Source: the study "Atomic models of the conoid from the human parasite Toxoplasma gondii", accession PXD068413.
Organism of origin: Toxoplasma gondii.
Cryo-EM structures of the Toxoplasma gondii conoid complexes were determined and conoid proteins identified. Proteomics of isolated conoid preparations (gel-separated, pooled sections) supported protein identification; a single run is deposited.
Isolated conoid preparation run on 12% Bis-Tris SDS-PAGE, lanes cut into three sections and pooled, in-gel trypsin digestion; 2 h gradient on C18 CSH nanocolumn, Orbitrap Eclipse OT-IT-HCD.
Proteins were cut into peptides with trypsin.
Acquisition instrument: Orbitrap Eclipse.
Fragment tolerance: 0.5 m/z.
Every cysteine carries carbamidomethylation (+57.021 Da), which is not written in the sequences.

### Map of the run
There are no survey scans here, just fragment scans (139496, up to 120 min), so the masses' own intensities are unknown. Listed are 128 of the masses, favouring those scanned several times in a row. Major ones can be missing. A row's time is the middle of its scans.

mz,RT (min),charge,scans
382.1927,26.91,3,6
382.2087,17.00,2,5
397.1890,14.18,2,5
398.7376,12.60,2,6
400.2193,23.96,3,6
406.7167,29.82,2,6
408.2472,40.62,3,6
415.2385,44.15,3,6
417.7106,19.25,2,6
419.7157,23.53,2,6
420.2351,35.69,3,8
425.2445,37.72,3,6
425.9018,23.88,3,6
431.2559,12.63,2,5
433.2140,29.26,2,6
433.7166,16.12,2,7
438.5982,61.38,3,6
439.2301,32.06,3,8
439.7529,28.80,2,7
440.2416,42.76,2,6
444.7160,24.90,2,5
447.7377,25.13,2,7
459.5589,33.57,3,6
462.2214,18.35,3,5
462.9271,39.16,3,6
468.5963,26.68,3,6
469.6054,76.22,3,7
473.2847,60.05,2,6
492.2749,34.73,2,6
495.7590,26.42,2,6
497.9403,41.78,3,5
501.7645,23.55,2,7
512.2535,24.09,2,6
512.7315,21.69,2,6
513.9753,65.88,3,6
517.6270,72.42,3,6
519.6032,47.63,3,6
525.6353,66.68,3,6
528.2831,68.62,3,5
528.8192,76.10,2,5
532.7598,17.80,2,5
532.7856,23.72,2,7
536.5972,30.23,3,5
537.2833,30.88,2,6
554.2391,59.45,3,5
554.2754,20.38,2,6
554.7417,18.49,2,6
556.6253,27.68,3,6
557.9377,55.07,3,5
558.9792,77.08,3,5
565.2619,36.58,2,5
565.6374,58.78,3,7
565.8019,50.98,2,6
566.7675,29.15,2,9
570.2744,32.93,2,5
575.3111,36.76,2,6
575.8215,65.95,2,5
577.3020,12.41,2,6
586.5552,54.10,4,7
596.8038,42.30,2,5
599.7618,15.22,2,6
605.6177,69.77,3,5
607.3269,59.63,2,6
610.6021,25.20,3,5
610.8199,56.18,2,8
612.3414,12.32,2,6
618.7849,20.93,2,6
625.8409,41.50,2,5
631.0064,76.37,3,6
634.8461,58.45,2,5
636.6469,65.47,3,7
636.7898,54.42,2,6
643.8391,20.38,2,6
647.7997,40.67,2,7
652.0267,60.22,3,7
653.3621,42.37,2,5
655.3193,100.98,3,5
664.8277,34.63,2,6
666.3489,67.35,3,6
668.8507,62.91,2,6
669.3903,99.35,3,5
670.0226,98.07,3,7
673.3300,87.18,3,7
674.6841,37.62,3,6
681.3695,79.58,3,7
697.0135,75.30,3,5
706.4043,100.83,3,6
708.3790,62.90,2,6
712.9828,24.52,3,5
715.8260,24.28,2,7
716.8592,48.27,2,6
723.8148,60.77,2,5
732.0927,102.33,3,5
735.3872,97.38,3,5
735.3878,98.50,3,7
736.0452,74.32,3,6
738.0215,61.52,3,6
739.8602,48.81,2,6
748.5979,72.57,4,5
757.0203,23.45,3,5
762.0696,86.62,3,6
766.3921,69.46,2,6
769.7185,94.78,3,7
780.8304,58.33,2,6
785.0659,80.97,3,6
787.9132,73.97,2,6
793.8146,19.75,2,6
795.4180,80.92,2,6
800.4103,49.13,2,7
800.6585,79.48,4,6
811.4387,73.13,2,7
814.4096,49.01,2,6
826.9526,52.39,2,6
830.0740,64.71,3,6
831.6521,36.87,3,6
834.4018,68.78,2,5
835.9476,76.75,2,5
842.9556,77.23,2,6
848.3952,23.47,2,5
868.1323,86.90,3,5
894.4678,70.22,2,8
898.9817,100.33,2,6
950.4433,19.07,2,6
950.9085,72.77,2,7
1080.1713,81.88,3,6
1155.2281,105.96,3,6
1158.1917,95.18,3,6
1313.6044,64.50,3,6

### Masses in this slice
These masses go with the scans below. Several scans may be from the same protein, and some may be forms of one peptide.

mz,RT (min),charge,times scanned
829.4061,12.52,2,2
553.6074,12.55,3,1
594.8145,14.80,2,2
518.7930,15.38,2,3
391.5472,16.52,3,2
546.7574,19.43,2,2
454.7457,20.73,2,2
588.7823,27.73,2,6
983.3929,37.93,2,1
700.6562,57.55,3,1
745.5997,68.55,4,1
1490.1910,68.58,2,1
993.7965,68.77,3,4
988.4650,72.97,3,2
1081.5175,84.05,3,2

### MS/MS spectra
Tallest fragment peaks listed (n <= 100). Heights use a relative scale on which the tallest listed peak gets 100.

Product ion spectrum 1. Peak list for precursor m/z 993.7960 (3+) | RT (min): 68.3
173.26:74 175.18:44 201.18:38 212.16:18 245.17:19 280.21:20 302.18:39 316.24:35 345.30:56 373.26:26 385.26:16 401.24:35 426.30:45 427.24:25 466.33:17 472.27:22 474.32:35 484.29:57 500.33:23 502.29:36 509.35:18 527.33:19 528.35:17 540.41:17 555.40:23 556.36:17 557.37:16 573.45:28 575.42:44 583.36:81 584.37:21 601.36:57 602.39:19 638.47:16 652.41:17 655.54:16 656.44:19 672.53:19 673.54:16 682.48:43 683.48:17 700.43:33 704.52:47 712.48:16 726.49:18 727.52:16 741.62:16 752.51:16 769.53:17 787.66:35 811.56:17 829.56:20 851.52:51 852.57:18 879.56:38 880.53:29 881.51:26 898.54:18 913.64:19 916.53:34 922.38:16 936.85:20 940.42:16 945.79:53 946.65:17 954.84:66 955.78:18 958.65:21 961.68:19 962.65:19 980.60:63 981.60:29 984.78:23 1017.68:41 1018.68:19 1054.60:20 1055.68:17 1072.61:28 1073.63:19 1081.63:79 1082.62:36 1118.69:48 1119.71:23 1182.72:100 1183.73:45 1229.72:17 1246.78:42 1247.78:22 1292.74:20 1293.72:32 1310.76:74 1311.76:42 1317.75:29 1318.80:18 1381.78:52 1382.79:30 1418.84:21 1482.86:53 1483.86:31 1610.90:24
Hits:
  TVDEGVVEENPSLQTAQTTEM[+15.9949]ETEGLR, firm
Peak annotations: 1182.72 y10+, 583.36 b6-H2O+, 1081.63 y9+, 173.26 a2+, 1310.76 y11+, 954.84 y17++, 980.60 y8+, 484.29 b5-H2O+, 601.36 b6+, 345.30 y3+, 1482.86 y13+, 1381.78 y12+, 851.52 y7+, 704.52 y6+, 1183.73 y10+ 13C, 426.30 y7++, 175.18 y1+, 575.42 y5+, 682.48 b7-H2O+, 1311.76 y11+ 13C, 201.18 b2+, 1082.62 y9+ 13C, 502.29 b5+, 316.24 b3+, 474.32 y4+, 700.43 b7+, 1483.86 y13+ 13C, 1382.79 y12+ 13C, 981.60 y8+ 13C, 573.45 a6+, 1072.61 b10+, 1610.90 y14+, 958.65 b9+, 584.37 b6-H2O+ 13C, 1292.74 y11-H2O+, 1054.60 b10-H2O+, 829.56 b8+, 1073.63 b10+ 13C, 602.39 b6+ 13C, 672.53 a7+, 852.57 y7+ 13C, 811.56 b8-H2O+, 683.48 b7-H2O+ 13C

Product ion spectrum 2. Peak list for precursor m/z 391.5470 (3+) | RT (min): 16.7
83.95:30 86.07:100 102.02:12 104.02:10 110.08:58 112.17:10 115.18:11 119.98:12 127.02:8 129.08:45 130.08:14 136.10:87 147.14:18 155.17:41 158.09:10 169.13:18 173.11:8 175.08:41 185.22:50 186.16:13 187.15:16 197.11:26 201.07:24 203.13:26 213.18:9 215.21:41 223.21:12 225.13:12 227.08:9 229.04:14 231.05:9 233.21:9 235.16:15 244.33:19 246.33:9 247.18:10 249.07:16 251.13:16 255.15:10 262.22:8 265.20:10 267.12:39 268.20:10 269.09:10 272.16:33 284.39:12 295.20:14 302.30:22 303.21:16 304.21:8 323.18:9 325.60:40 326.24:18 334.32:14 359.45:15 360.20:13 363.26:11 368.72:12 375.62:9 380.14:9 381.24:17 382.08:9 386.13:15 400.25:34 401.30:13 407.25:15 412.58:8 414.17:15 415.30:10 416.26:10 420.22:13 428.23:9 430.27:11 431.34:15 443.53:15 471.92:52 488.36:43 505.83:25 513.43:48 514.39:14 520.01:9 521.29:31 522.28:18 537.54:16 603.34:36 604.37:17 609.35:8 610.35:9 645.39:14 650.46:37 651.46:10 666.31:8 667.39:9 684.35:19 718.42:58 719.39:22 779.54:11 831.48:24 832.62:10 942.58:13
Hits:
  VMYEHLKPR, firm
Peak annotations: 86.07 imm(L/I), 136.10 imm(Y), 110.08 imm(H), 471.92 y7++, 513.43 y4+, 175.08 y1+, 325.60 y5++, 650.46 y5+, 400.25 y3+, 272.16 y2+, 203.13 a2+, 537.54 y8++, 514.39 y4+ 13C, 942.58 y7+, 779.54 y6+, 651.46 y5+ 13C, 104.02 imm(M), 158.09 y1-NH3+, 231.05 b2+, 262.22 b4++

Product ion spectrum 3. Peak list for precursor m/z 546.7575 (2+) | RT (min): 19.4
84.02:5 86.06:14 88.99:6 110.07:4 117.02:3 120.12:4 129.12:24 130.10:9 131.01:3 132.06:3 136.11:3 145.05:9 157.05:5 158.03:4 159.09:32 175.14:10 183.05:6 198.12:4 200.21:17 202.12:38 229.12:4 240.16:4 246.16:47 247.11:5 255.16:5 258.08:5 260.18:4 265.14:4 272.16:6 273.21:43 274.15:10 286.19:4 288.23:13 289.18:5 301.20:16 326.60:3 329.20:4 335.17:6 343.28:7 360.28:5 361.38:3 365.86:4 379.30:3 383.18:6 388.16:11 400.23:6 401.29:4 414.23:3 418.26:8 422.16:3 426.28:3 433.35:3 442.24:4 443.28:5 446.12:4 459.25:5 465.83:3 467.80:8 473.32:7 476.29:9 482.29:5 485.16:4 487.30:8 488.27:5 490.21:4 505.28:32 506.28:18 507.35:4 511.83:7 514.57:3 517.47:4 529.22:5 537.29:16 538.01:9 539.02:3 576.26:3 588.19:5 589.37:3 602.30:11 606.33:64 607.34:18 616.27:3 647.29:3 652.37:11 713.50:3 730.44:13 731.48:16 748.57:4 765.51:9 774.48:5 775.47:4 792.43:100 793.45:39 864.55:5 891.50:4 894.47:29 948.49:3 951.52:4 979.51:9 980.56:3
Hits:
  SGGVWTSGDAR, firm
Peak annotations: 792.43 y7+, 606.33 y6+, 246.16 y2+, 273.21 a4+, 793.45 y7+ 13C, 202.12 b3+, 505.28 y5+, 159.09 imm(W), 607.34 y6+ 13C, 301.20 b4+, 175.14 y1+, 538.01 precursor-H2O++, 145.05 b2+, 487.30 b5+, 418.26 y4+, 400.23 y4-H2O+, 774.48 y7-H2O+, 229.12 y2-NH3+, 891.50 y8+, 948.49 y9+, 117.02 a2+

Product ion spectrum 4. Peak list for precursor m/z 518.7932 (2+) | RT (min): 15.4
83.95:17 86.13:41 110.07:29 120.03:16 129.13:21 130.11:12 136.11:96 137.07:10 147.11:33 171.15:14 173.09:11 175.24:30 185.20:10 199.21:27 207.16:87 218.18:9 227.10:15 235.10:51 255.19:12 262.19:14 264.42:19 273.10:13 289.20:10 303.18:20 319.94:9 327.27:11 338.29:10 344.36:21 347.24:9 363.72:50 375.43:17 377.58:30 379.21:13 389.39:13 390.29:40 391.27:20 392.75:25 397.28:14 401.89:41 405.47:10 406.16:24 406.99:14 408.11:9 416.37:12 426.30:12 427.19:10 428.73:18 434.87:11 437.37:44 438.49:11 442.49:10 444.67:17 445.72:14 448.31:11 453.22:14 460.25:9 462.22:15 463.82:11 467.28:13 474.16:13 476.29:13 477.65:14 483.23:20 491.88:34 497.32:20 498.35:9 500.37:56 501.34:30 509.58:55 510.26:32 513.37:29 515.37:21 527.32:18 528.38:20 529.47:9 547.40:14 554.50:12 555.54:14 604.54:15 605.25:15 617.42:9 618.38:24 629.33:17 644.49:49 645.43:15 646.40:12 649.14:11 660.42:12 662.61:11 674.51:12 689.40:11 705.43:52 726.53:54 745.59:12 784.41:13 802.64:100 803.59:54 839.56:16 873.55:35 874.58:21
Hits:
  YAGTEVIRK, firm
Peak annotations: 802.64 y7+, 207.16 a2+, 509.58 precursor-H2O++, 803.59 y7+ 13C, 235.10 b2+, 644.49 y5+, 437.37 y8++, 401.89 y7++, 86.13 imm(L/I), 873.55 y8+, 147.11 y1+, 515.37 y4+, 129.13 y1-H2O+, 874.58 y8+ 13C, 303.18 y2+, 645.43 y5+ 13C, 416.37 y3+, 745.59 y6+

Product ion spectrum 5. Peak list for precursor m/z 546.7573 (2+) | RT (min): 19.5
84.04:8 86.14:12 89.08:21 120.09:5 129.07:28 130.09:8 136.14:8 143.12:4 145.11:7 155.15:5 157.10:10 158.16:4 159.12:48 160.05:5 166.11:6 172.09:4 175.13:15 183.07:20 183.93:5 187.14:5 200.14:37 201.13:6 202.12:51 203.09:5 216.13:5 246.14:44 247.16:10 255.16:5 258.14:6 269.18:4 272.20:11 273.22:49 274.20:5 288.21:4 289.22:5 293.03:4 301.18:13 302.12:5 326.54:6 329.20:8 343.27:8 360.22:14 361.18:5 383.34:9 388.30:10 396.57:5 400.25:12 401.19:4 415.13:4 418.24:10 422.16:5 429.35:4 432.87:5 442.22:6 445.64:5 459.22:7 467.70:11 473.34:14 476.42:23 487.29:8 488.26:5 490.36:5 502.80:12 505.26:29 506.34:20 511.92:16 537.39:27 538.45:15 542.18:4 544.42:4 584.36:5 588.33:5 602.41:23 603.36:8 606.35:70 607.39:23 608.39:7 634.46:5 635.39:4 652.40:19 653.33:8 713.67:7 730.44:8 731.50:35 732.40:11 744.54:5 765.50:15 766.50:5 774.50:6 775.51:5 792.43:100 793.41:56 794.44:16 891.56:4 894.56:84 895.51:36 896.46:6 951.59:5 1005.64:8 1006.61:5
Same precursor as scan 3 and at about the same time. Recurring here: scan 3's b5+, y1+, y2+, y4+, y5+, y6+, y7+ and y8+.
Hits:
  SGGVWTSGDAR, firm
Peak annotations: 792.43 y7+, 606.35 y6+, 793.41 y7+ 13C, 202.12 b3+, 273.22 a4+, 159.12 imm(W), 246.14 y2+, 505.26 y5+, 607.39 y6+ 13C, 175.13 y1+, 301.18 b4+, 400.25 y4-H2O+, 157.10 y1-H2O+, 418.24 y4+, 343.27 y3-H2O+, 1005.64 y10+, 487.29 b5+, 145.11 b2+, 459.22 a5+, 361.18 y3+, 1006.61 y10+ 13C, 891.56 y8+

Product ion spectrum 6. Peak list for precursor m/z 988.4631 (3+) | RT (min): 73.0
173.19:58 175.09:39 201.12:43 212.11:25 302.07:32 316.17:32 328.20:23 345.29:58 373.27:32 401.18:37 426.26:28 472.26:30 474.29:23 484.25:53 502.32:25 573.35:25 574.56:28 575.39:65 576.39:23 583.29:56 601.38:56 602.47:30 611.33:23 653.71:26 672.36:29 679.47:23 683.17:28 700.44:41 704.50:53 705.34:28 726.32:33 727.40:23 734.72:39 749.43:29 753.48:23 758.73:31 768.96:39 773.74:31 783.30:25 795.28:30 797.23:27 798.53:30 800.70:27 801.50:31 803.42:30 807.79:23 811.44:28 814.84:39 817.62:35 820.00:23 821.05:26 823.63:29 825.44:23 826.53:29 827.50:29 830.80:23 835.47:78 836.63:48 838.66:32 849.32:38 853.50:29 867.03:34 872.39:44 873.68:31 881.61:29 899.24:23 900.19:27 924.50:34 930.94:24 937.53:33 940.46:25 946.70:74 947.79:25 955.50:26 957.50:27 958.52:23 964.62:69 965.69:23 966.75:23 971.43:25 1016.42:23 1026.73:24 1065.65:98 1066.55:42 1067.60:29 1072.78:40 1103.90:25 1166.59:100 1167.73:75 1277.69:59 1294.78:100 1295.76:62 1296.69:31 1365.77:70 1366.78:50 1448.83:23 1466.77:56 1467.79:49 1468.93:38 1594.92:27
Relative to scan 1, the neutral mass is about 16.00 Da lighter. The peaks in common include that scan's b3+, b5+, b6+, b7+, y1+, y3+, y5+ and y6+. Moved by the same mass: scan 1's y7+ to 835.47, y8+ to 964.62, y9+ to 1065.65, y10+ to 1166.59, y11+ to 1294.78.
Hits:
  TVDEGVVEENPSLQTAQTTEMETEGLR, firm
Peak annotations: 1166.59 y10+, 1294.78 y11+, 1065.65 y9+, 835.47 y7+, 1167.73 y10+ 13C, 946.70 y17++, 1365.77 y12+, 964.62 y8+, 575.39 y5+, 1295.76 y11+ 13C, 345.29 y3+, 173.19 a2+, 1466.77 y13+, 601.38 b6+, 704.50 y6+, 484.25 b5-H2O+, 1366.78 y12+ 13C, 1467.79 y13+ 13C, 836.63 y7+ 13C, 201.12 b2+, 1066.55 y9+ 13C, 700.44 b7+, 175.09 y1+, 316.17 b3+, 749.43 b14++, 826.53 b16-H2O++, 705.34 y6+ 13C, 811.44 b8-H2O+, 1594.92 y14+, 502.32 b5+, 940.46 b9-H2O+, 573.35 a6+, 965.69 y8+ 13C, 328.20 y3-NH3+, 474.29 y4+ or a5+, 576.39 y5+ 13C

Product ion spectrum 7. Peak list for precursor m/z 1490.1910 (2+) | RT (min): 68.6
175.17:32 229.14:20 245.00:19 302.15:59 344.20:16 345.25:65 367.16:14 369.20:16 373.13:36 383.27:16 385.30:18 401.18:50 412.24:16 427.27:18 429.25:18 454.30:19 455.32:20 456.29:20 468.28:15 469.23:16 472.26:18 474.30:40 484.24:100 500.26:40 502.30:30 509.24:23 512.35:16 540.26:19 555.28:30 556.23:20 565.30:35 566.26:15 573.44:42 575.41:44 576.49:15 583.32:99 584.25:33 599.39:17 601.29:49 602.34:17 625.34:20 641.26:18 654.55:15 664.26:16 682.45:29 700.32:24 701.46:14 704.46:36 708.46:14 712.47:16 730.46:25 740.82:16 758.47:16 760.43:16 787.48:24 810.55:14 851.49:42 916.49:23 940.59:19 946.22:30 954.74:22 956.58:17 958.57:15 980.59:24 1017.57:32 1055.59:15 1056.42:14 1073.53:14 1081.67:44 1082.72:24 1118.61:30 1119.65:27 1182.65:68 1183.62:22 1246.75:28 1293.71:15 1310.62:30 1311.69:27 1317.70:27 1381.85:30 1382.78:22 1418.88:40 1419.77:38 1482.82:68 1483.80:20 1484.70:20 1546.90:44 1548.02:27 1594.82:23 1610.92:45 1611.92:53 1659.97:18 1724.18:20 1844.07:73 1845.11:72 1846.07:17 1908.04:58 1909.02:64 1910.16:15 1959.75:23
Same neutral mass as scan 1, at another charge and at about the same time. Recurring here: scan 1's y8+, y9+, y10+, y11+, y12+, y13+, y14+ and y17++.
Hits:
  TVDEGVVEENPSLQTAQTTEM[+15.9949]ETEGLR, firm
Peak annotations: 484.24 b5-H2O+, 583.32 b6-H2O+, 1182.65 y10+, 1482.82 y13+, 345.25 y3+, 1909.02 y17+ 13C, 1908.04 y17+, 1611.92 y14+ 13C, 601.29 b6+, 1610.92 y14+, 575.41 y5+, 1081.67 y9+, 851.49 y7+, 474.30 y4+, 704.46 y6+, 584.25 b6-H2O+ 13C, 175.17 y1+, 1381.85 y12+, 502.30 b5+, 1310.62 y11+, 682.45 b7-H2O+, 1311.69 y11+ 13C, 980.59 y8+, 700.32 b7+, 1082.72 y9+ 13C, 1382.78 y12+ 13C, 954.74 y17++, 1183.62 y10+ 13C, 1483.80 y13+ 13C, 456.29 y4-H2O+, 940.59 b9-H2O+, 427.27 b4-H2O+, 602.34 b6+ 13C, 1055.59 b10-NH3+, 576.49 y5+ 13C, 958.57 b9+, 1293.71 y11-NH3+, 701.46 b7+ 13C

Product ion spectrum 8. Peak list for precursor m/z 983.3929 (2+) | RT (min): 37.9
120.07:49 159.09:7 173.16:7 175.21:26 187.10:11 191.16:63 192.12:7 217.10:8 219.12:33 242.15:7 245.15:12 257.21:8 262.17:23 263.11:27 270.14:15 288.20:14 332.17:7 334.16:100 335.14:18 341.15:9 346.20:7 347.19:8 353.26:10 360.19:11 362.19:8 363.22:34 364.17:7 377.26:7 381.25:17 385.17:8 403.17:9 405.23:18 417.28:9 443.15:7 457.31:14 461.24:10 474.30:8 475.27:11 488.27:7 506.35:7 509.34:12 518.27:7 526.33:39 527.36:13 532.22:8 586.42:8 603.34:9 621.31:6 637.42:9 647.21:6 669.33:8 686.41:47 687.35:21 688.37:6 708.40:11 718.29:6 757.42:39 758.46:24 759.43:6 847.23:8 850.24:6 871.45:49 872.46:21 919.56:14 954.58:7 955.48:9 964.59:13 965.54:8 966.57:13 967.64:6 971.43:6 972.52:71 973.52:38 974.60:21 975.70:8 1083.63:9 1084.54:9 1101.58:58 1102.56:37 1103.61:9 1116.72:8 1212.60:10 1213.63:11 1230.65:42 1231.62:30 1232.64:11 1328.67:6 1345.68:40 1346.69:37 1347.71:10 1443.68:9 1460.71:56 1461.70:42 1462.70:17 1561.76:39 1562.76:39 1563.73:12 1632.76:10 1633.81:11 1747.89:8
Hits:
  AFDATDDEETNACYTSR, firm
Peak annotations: 334.16 b3+, 972.52 y8+, 191.16 a2+, 1101.58 y9+, 1460.71 y12+, 871.45 y7+, 120.07 imm(F), 686.41 y5+, 1461.70 y12+ 13C, 1230.65 y10+, 1345.68 y11+, 1561.76 y13+, 757.42 y6+, 526.33 y4+, 1562.76 y13+ 13C, 973.52 y8+ 13C, 1102.56 y9+ 13C, 1346.69 y11+ 13C, 363.22 y3+, 219.12 b2+, 1231.62 y10+ 13C, 175.21 y1+, 758.46 y6+ 13C, 262.17 y2+, 687.35 y5+ 13C, 872.46 y7+ 13C, 405.23 b4+, 527.36 y4+ 13C, 509.34 y4-NH3+, 245.15 y2-NH3+, 708.40 a7+, 1633.81 y14+ 13C, 1213.63 y10-NH3+, 1212.60 y10-H2O+, 1632.76 y14+, 603.34 b6-H2O+, 955.48 y8-NH3+, 1083.63 y9-H2O+, 1443.68 y12-NH3+, 669.33 y5-NH3+, 847.23 b8-H2O+, 1747.89 y15+, 506.35 b5+, 954.58 y8-H2O+, 346.20 y3-NH3+, 377.26 a4+, 488.27 b5-H2O+, 364.17 y3+ 13C, 621.31 b6+, 718.29 b7-H2O+, 1328.67 y11-NH3+

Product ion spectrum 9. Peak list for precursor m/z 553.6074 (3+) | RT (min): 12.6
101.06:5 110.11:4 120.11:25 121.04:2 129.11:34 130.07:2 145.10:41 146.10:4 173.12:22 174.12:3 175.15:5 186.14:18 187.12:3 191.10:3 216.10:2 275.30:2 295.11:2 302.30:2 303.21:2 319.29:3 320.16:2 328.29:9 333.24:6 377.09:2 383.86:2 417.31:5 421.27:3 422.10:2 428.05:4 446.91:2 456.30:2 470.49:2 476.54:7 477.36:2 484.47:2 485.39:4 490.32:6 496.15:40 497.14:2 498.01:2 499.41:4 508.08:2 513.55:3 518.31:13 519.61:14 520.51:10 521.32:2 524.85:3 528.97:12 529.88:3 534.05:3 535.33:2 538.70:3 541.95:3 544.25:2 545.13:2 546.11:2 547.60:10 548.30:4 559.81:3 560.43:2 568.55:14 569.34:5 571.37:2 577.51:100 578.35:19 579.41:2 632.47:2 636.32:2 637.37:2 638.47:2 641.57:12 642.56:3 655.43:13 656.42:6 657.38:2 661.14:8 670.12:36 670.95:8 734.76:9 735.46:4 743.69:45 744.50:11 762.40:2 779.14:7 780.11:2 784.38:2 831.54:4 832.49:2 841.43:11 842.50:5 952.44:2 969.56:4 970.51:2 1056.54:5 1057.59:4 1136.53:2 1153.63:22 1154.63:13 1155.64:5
Hits:
  TAFGKPSQGEHTNQR as its M+1 isotope, firm
Peak annotations: 577.51 y10++, 743.69 y13++, 145.10 a2+, 496.15 y13+++, 670.12 y12++, 120.11 imm(F), 1153.63 y10+, 173.12 b2+, 519.61 y14+++ or y9-H2O++, 655.43 y5+, 1154.63 y10+ 13C, 518.31 y4+, 641.57 y11++, 528.97 y9++, 841.43 y7+, 547.60 precursor-H2O+++, 328.29 y5++, 779.14 y14++, 656.42 y5+ 13C, 417.31 y3+, 1056.54 y9+, 842.50 y7+ 13C, 175.15 y1+, 485.39 y8++, 110.11 imm(H), 969.56 y8+, 1057.59 y9+ 13C, 421.27 y7++, 784.38 y6+, 970.51 y8+ 13C, 303.21 y2+

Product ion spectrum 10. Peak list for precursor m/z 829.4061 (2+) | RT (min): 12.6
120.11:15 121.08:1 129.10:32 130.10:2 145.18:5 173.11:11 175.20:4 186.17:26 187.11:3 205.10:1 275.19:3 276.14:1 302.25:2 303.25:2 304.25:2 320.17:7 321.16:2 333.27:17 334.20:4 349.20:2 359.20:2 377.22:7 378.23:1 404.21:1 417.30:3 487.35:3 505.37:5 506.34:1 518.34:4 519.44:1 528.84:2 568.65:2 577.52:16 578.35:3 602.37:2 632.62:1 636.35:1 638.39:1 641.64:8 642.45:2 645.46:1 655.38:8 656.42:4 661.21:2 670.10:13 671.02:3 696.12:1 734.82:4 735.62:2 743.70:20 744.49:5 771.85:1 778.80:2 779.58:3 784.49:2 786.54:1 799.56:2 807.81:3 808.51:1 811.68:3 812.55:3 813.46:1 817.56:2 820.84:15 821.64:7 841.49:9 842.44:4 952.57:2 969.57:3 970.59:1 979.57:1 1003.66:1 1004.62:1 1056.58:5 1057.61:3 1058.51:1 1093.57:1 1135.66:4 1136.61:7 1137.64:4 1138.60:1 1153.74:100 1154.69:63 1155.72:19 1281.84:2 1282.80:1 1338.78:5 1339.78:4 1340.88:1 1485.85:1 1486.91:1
Hits:
  TAFGKPSQGEHTNQR, firm
Peak annotations: 1153.74 y10+, 1154.69 y10+ 13C, 743.70 y13++, 577.52 y10++, 120.11 imm(F), 670.10 y12++, 173.11 b2+, 841.49 y7+, 641.64 y11++, 655.38 y5+, 1136.61 y10-NH3+, 377.22 b4+, 320.17 b3+, 1056.58 y9+, 505.37 b5+, 145.18 a2+, 842.44 y7+ 13C, 1135.66 y10-H2O+, 518.34 y4+, 1137.64 y10-NH3+ 13C, 656.42 y5+ 13C, 175.20 y1+, 1057.61 y9+ 13C, 969.57 y8+, 417.30 y3+, 487.35 b5-H2O+, 784.49 y6+, 303.25 y2+, 302.25 b3-H2O+, 378.23 b4+ 13C, 506.34 b5+ 13C, 970.59 y8+ 13C, 519.44 y4+ 13C

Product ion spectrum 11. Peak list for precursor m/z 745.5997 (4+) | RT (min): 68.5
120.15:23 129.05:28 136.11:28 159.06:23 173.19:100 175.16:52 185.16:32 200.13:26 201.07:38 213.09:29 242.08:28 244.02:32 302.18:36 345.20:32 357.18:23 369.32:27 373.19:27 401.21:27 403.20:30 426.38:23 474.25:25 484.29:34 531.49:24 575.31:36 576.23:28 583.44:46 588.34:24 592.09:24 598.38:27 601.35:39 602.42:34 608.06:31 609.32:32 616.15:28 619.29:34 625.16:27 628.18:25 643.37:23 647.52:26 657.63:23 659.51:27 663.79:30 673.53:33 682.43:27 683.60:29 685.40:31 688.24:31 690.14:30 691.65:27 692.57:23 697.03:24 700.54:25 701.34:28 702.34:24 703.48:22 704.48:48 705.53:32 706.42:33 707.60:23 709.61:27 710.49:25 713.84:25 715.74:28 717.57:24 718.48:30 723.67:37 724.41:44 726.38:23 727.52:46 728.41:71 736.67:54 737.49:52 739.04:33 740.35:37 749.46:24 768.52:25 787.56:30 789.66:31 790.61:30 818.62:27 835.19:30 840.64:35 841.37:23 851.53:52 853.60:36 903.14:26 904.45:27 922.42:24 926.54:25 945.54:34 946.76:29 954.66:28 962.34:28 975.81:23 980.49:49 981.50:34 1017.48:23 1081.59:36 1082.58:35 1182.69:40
Same neutral mass as scan 7, in a different charge state and at about the same time. The peaks in common include scan 7's y4+, y5+, y6+, y7+, y8+, y9+, y10+ and y17++.
Hits:
  TVDEGVVEENPSLQTAQTTEM[+15.9949]ETEGLR, firm
Peak annotations: 173.19 a2+, 175.16 y1+, 851.53 y7+, 980.49 y8+, 704.48 y6+, 1182.69 y10+, 601.35 b6+, 201.07 b2+, 1081.59 y9+, 575.31 y5+, 981.50 y8+ 13C, 345.20 y3+, 685.40 b13++, 954.66 y17++, 682.43 b7-H2O+, 691.65 y12++, 700.54 b7+, 474.25 y4+, 592.09 y10++, 749.46 b14++, 426.38 y7++

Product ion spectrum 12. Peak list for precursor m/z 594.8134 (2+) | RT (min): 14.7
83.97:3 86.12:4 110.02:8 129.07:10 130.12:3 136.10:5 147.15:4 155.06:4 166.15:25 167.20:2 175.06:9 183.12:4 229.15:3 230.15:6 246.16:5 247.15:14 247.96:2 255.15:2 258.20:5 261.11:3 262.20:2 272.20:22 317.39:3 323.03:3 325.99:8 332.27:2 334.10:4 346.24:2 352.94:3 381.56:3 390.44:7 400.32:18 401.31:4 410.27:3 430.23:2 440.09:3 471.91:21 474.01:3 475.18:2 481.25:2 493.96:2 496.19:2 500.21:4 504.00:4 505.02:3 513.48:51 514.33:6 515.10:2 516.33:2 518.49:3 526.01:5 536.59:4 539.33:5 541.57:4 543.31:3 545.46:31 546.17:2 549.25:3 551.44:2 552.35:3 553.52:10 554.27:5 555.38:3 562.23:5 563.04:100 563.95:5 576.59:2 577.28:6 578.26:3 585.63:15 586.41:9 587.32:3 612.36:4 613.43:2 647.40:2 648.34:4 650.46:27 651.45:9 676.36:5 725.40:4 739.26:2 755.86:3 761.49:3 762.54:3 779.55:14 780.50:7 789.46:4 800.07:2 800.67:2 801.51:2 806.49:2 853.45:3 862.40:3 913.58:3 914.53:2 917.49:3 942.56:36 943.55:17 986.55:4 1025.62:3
Relative to scan 2, the neutral mass is about 15.99 Da heavier. Shared peaks include scan 2's y1+, y2+, y3+, y4+, y5+, y6+, y7+ and y7++. Moved by the same mass, divided by the ion's charge: scan 2's b2+ to 247.15, y8++ to 545.46.
Hits:
  VM[+15.9949]YEHLKPR, firm
Peak annotations: 513.48 y4+, 942.56 y7+, 545.46 y8++, 650.46 y5+, 272.20 y2+, 471.91 y7++, 400.32 y3+, 943.55 y7+ 13C, 585.63 precursor-H2O++, 779.55 y6+, 247.15 b2+, 651.45 y5+ 13C, 175.06 y1+, 110.02 imm(H), 780.50 y6+ 13C, 514.33 y4+ 13C, 676.36 b5+, 136.10 imm(Y), 539.33 b4+, 648.34 a5+, 789.46 b6+, 401.31 y3+ 13C, 86.12 imm(L/I), 410.27 b3+, 917.49 b7+, 229.15 b2-H2O+, 255.15 y2-NH3+

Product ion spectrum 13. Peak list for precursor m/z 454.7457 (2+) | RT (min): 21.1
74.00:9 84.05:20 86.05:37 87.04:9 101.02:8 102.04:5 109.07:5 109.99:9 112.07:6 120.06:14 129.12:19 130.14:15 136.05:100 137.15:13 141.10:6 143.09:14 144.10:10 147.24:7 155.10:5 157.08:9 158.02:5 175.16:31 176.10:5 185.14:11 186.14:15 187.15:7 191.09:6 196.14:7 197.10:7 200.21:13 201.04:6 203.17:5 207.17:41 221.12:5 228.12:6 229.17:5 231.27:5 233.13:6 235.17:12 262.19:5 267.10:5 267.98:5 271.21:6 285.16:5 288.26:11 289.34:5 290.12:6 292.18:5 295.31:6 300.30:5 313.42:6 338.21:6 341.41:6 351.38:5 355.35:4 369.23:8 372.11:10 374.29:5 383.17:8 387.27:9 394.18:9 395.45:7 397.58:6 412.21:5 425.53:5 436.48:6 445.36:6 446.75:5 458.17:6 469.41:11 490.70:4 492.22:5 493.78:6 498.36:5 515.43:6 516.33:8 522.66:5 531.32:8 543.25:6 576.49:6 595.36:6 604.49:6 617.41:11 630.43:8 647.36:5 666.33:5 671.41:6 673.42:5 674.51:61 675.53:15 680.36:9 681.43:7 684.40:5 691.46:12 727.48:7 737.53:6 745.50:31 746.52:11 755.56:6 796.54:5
Relative to scan 4, the neutral mass is about 128.09 Da lighter. The peaks in common include scan 4's b2+. Shifted by that mass: that scan's y2+ to 175.16 (y1+ here), y3+ to 288.26 (y2+ here), y4+ to 387.27 (y3+ here), y5+ to 516.33 (y4+ here), y6+ to 617.41 (y5+ here).
Hits:
  YAGTEVIR, firm
Peak annotations: 674.51 y6+, 207.17 a2+, 86.05 imm(L/I), 745.50 y7+, 175.16 y1+, 675.53 y6+ 13C, 235.17 b2+, 746.52 y7+ 13C, 288.26 y2+, 617.41 y5+, 157.08 y1-H2O+, 387.27 y3+, 516.33 y4+, 727.48 y7-H2O+, 271.21 y2-NH3+, 292.18 b3+, 498.36 y4-H2O+

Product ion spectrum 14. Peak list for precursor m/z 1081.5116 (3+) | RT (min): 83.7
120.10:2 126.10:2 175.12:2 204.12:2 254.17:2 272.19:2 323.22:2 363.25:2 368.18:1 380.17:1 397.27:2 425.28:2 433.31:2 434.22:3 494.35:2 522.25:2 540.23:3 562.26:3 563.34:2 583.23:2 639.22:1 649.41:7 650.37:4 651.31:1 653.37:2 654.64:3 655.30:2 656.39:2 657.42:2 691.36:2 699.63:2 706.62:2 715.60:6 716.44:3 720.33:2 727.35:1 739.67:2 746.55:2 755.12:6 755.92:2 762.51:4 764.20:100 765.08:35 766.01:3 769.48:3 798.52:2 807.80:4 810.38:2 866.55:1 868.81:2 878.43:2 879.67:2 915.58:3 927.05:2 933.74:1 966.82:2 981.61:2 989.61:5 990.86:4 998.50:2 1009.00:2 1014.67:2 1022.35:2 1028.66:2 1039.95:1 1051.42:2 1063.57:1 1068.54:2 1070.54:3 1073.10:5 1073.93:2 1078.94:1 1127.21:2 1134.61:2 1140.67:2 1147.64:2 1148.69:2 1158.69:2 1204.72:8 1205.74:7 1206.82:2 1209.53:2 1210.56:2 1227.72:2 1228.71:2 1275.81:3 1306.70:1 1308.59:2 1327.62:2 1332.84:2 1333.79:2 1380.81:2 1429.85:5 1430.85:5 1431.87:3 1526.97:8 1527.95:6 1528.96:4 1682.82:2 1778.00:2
Hits:
  GFGYDIDDDSASVAASGSPPGAGGTGGLLSQASTR as its M+1 isotope, good
Peak annotations: 764.20 y17++, 1526.97 y17+, 1204.72 y13+, 649.41 y6+, 1205.74 y13+ 13C, 1527.95 y17+ 13C, 715.60 y16++, 755.12 y17-H2O++, 989.61 y10+, 1429.85 y16+, 1430.85 y16+ 13C, 762.51 y7+, 650.37 y6+ 13C, 562.26 y5+, 540.23 b5+, 1275.81 y14+, 434.22 y4+, 363.25 y3+, 1228.71 y28-H2O++, 879.67 y20++, 120.10 imm(F), 1147.64 y12+, 1332.84 y15+, 1333.79 y15+ 13C

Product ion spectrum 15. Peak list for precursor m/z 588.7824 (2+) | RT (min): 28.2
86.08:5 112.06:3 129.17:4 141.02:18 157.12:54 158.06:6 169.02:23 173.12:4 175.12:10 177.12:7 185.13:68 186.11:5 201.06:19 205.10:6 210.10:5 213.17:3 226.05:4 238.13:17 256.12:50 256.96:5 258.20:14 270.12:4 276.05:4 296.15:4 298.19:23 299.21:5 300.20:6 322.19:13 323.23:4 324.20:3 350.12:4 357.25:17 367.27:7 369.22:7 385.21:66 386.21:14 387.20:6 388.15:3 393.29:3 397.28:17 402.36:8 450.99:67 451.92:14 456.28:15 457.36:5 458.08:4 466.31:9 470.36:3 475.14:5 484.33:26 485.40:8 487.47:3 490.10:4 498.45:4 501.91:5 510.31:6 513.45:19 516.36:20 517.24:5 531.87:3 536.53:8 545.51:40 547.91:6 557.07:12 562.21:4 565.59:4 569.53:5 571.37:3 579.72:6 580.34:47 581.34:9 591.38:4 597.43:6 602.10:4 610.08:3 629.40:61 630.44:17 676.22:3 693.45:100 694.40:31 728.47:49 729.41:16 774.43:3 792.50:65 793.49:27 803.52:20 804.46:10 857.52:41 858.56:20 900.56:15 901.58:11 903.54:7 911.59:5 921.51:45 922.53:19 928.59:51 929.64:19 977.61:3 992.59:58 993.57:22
Hits:
  SPAEVIEEM[+15.9949]R, firm
Peak annotations: 693.45 y5+, 185.13 b2+, 385.21 b4+, 792.50 y6+, 992.59 y8+, 157.12 a2+ or y1-H2O+, 256.12 b3+, 921.51 y7+, 545.51 y9++, 694.40 y5+ 13C, 793.49 y6+ 13C, 484.33 b5+, 993.57 y8+ 13C, 922.53 y7+ 13C, 238.13 b3-H2O+, 357.25 a4+, 456.28 a5+, 386.21 b4+ 13C, 322.19 y2+, 175.12 y1+, 466.31 b5-H2O+, 536.53 y9-H2O++, 485.40 b5+ 13C, 903.54 y7-H2O+, 367.27 b4-H2O+, 597.43 b6+, 86.08 imm(L/I), 774.43 y6-H2O+

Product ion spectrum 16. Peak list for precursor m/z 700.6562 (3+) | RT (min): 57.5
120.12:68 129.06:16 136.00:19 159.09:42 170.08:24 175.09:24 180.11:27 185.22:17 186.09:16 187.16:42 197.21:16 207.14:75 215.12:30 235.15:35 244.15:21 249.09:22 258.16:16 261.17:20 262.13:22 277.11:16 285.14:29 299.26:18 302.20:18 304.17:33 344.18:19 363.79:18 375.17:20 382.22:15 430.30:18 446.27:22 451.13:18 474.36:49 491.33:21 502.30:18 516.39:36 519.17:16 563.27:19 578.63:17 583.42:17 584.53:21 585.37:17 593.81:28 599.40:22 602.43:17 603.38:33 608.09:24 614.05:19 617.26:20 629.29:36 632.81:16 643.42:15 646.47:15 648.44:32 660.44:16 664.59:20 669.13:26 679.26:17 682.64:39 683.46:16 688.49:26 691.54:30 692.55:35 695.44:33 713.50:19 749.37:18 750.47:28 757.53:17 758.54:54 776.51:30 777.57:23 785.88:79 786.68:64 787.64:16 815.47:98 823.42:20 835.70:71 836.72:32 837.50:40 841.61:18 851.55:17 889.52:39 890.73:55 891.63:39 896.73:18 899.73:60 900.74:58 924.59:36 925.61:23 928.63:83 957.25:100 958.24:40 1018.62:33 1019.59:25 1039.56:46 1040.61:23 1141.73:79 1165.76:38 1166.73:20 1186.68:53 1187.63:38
Hits: not identified

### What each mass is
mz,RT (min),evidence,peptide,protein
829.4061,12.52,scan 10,TAFGKPSQGEHTNQR,Uncharacterized protein (S8GUR6)
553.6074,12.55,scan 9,TAFGKPSQGEHTNQR as its M+1 isotope,Uncharacterized protein (S8GUR6)
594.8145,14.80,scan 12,VM[+15.9949]YEHLKPR,Uncharacterized protein (S8GUR6)
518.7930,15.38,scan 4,YAGTEVIRK,Uncharacterized protein (A0A7J6K3M1)
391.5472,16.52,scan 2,VMYEHLKPR,Uncharacterized protein (S8GUR6)
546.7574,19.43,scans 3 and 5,SGGVWTSGDAR,Uncharacterized protein (S8GUR6)
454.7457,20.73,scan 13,YAGTEVIR,Uncharacterized protein (A0A7J6K3M1)
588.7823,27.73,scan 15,SPAEVIEEM[+15.9949]R,Uncharacterized protein (A0A7J6K3M1)
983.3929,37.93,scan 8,AFDATDDEETNACYTSR,Uncharacterized protein (S8GUR6)
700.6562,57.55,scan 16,unknown,-
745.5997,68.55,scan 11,TVDEGVVEENPSLQTAQTTEM[+15.9949]ETEGLR,Uncharacterized protein (A0A7J6K3M1)
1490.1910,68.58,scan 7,TVDEGVVEENPSLQTAQTTEM[+15.9949]ETEGLR,Uncharacterized protein (A0A7J6K3M1)
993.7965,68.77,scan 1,TVDEGVVEENPSLQTAQTTEM[+15.9949]ETEGLR,Uncharacterized protein (A0A7J6K3M1)
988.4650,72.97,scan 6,TVDEGVVEENPSLQTAQTTEMETEGLR,Uncharacterized protein (A0A7J6K3M1)
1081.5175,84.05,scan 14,GFGYDIDDDSASVAASGSPPGAGGTGGLLSQASTR as its M+1 isotope,Uncharacterized protein (S8GUR6)

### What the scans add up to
- Scans 1, 4, 6, 7, 11, 13 and 15: 4 peptides of Uncharacterized protein (TGRH88_070520, A0A7J6K3M1). These scans cover residues 10-45 and 49-58 of its 160 residues.
- Scans 2, 3, 5, 8, 9, 10, 12 and 14: 5 peptides of Uncharacterized protein (TGME49_209200, S8GUR6). These scans cover residues 527-537, 577-585, 606-620, 628-662 and 667-683 of its 753 residues.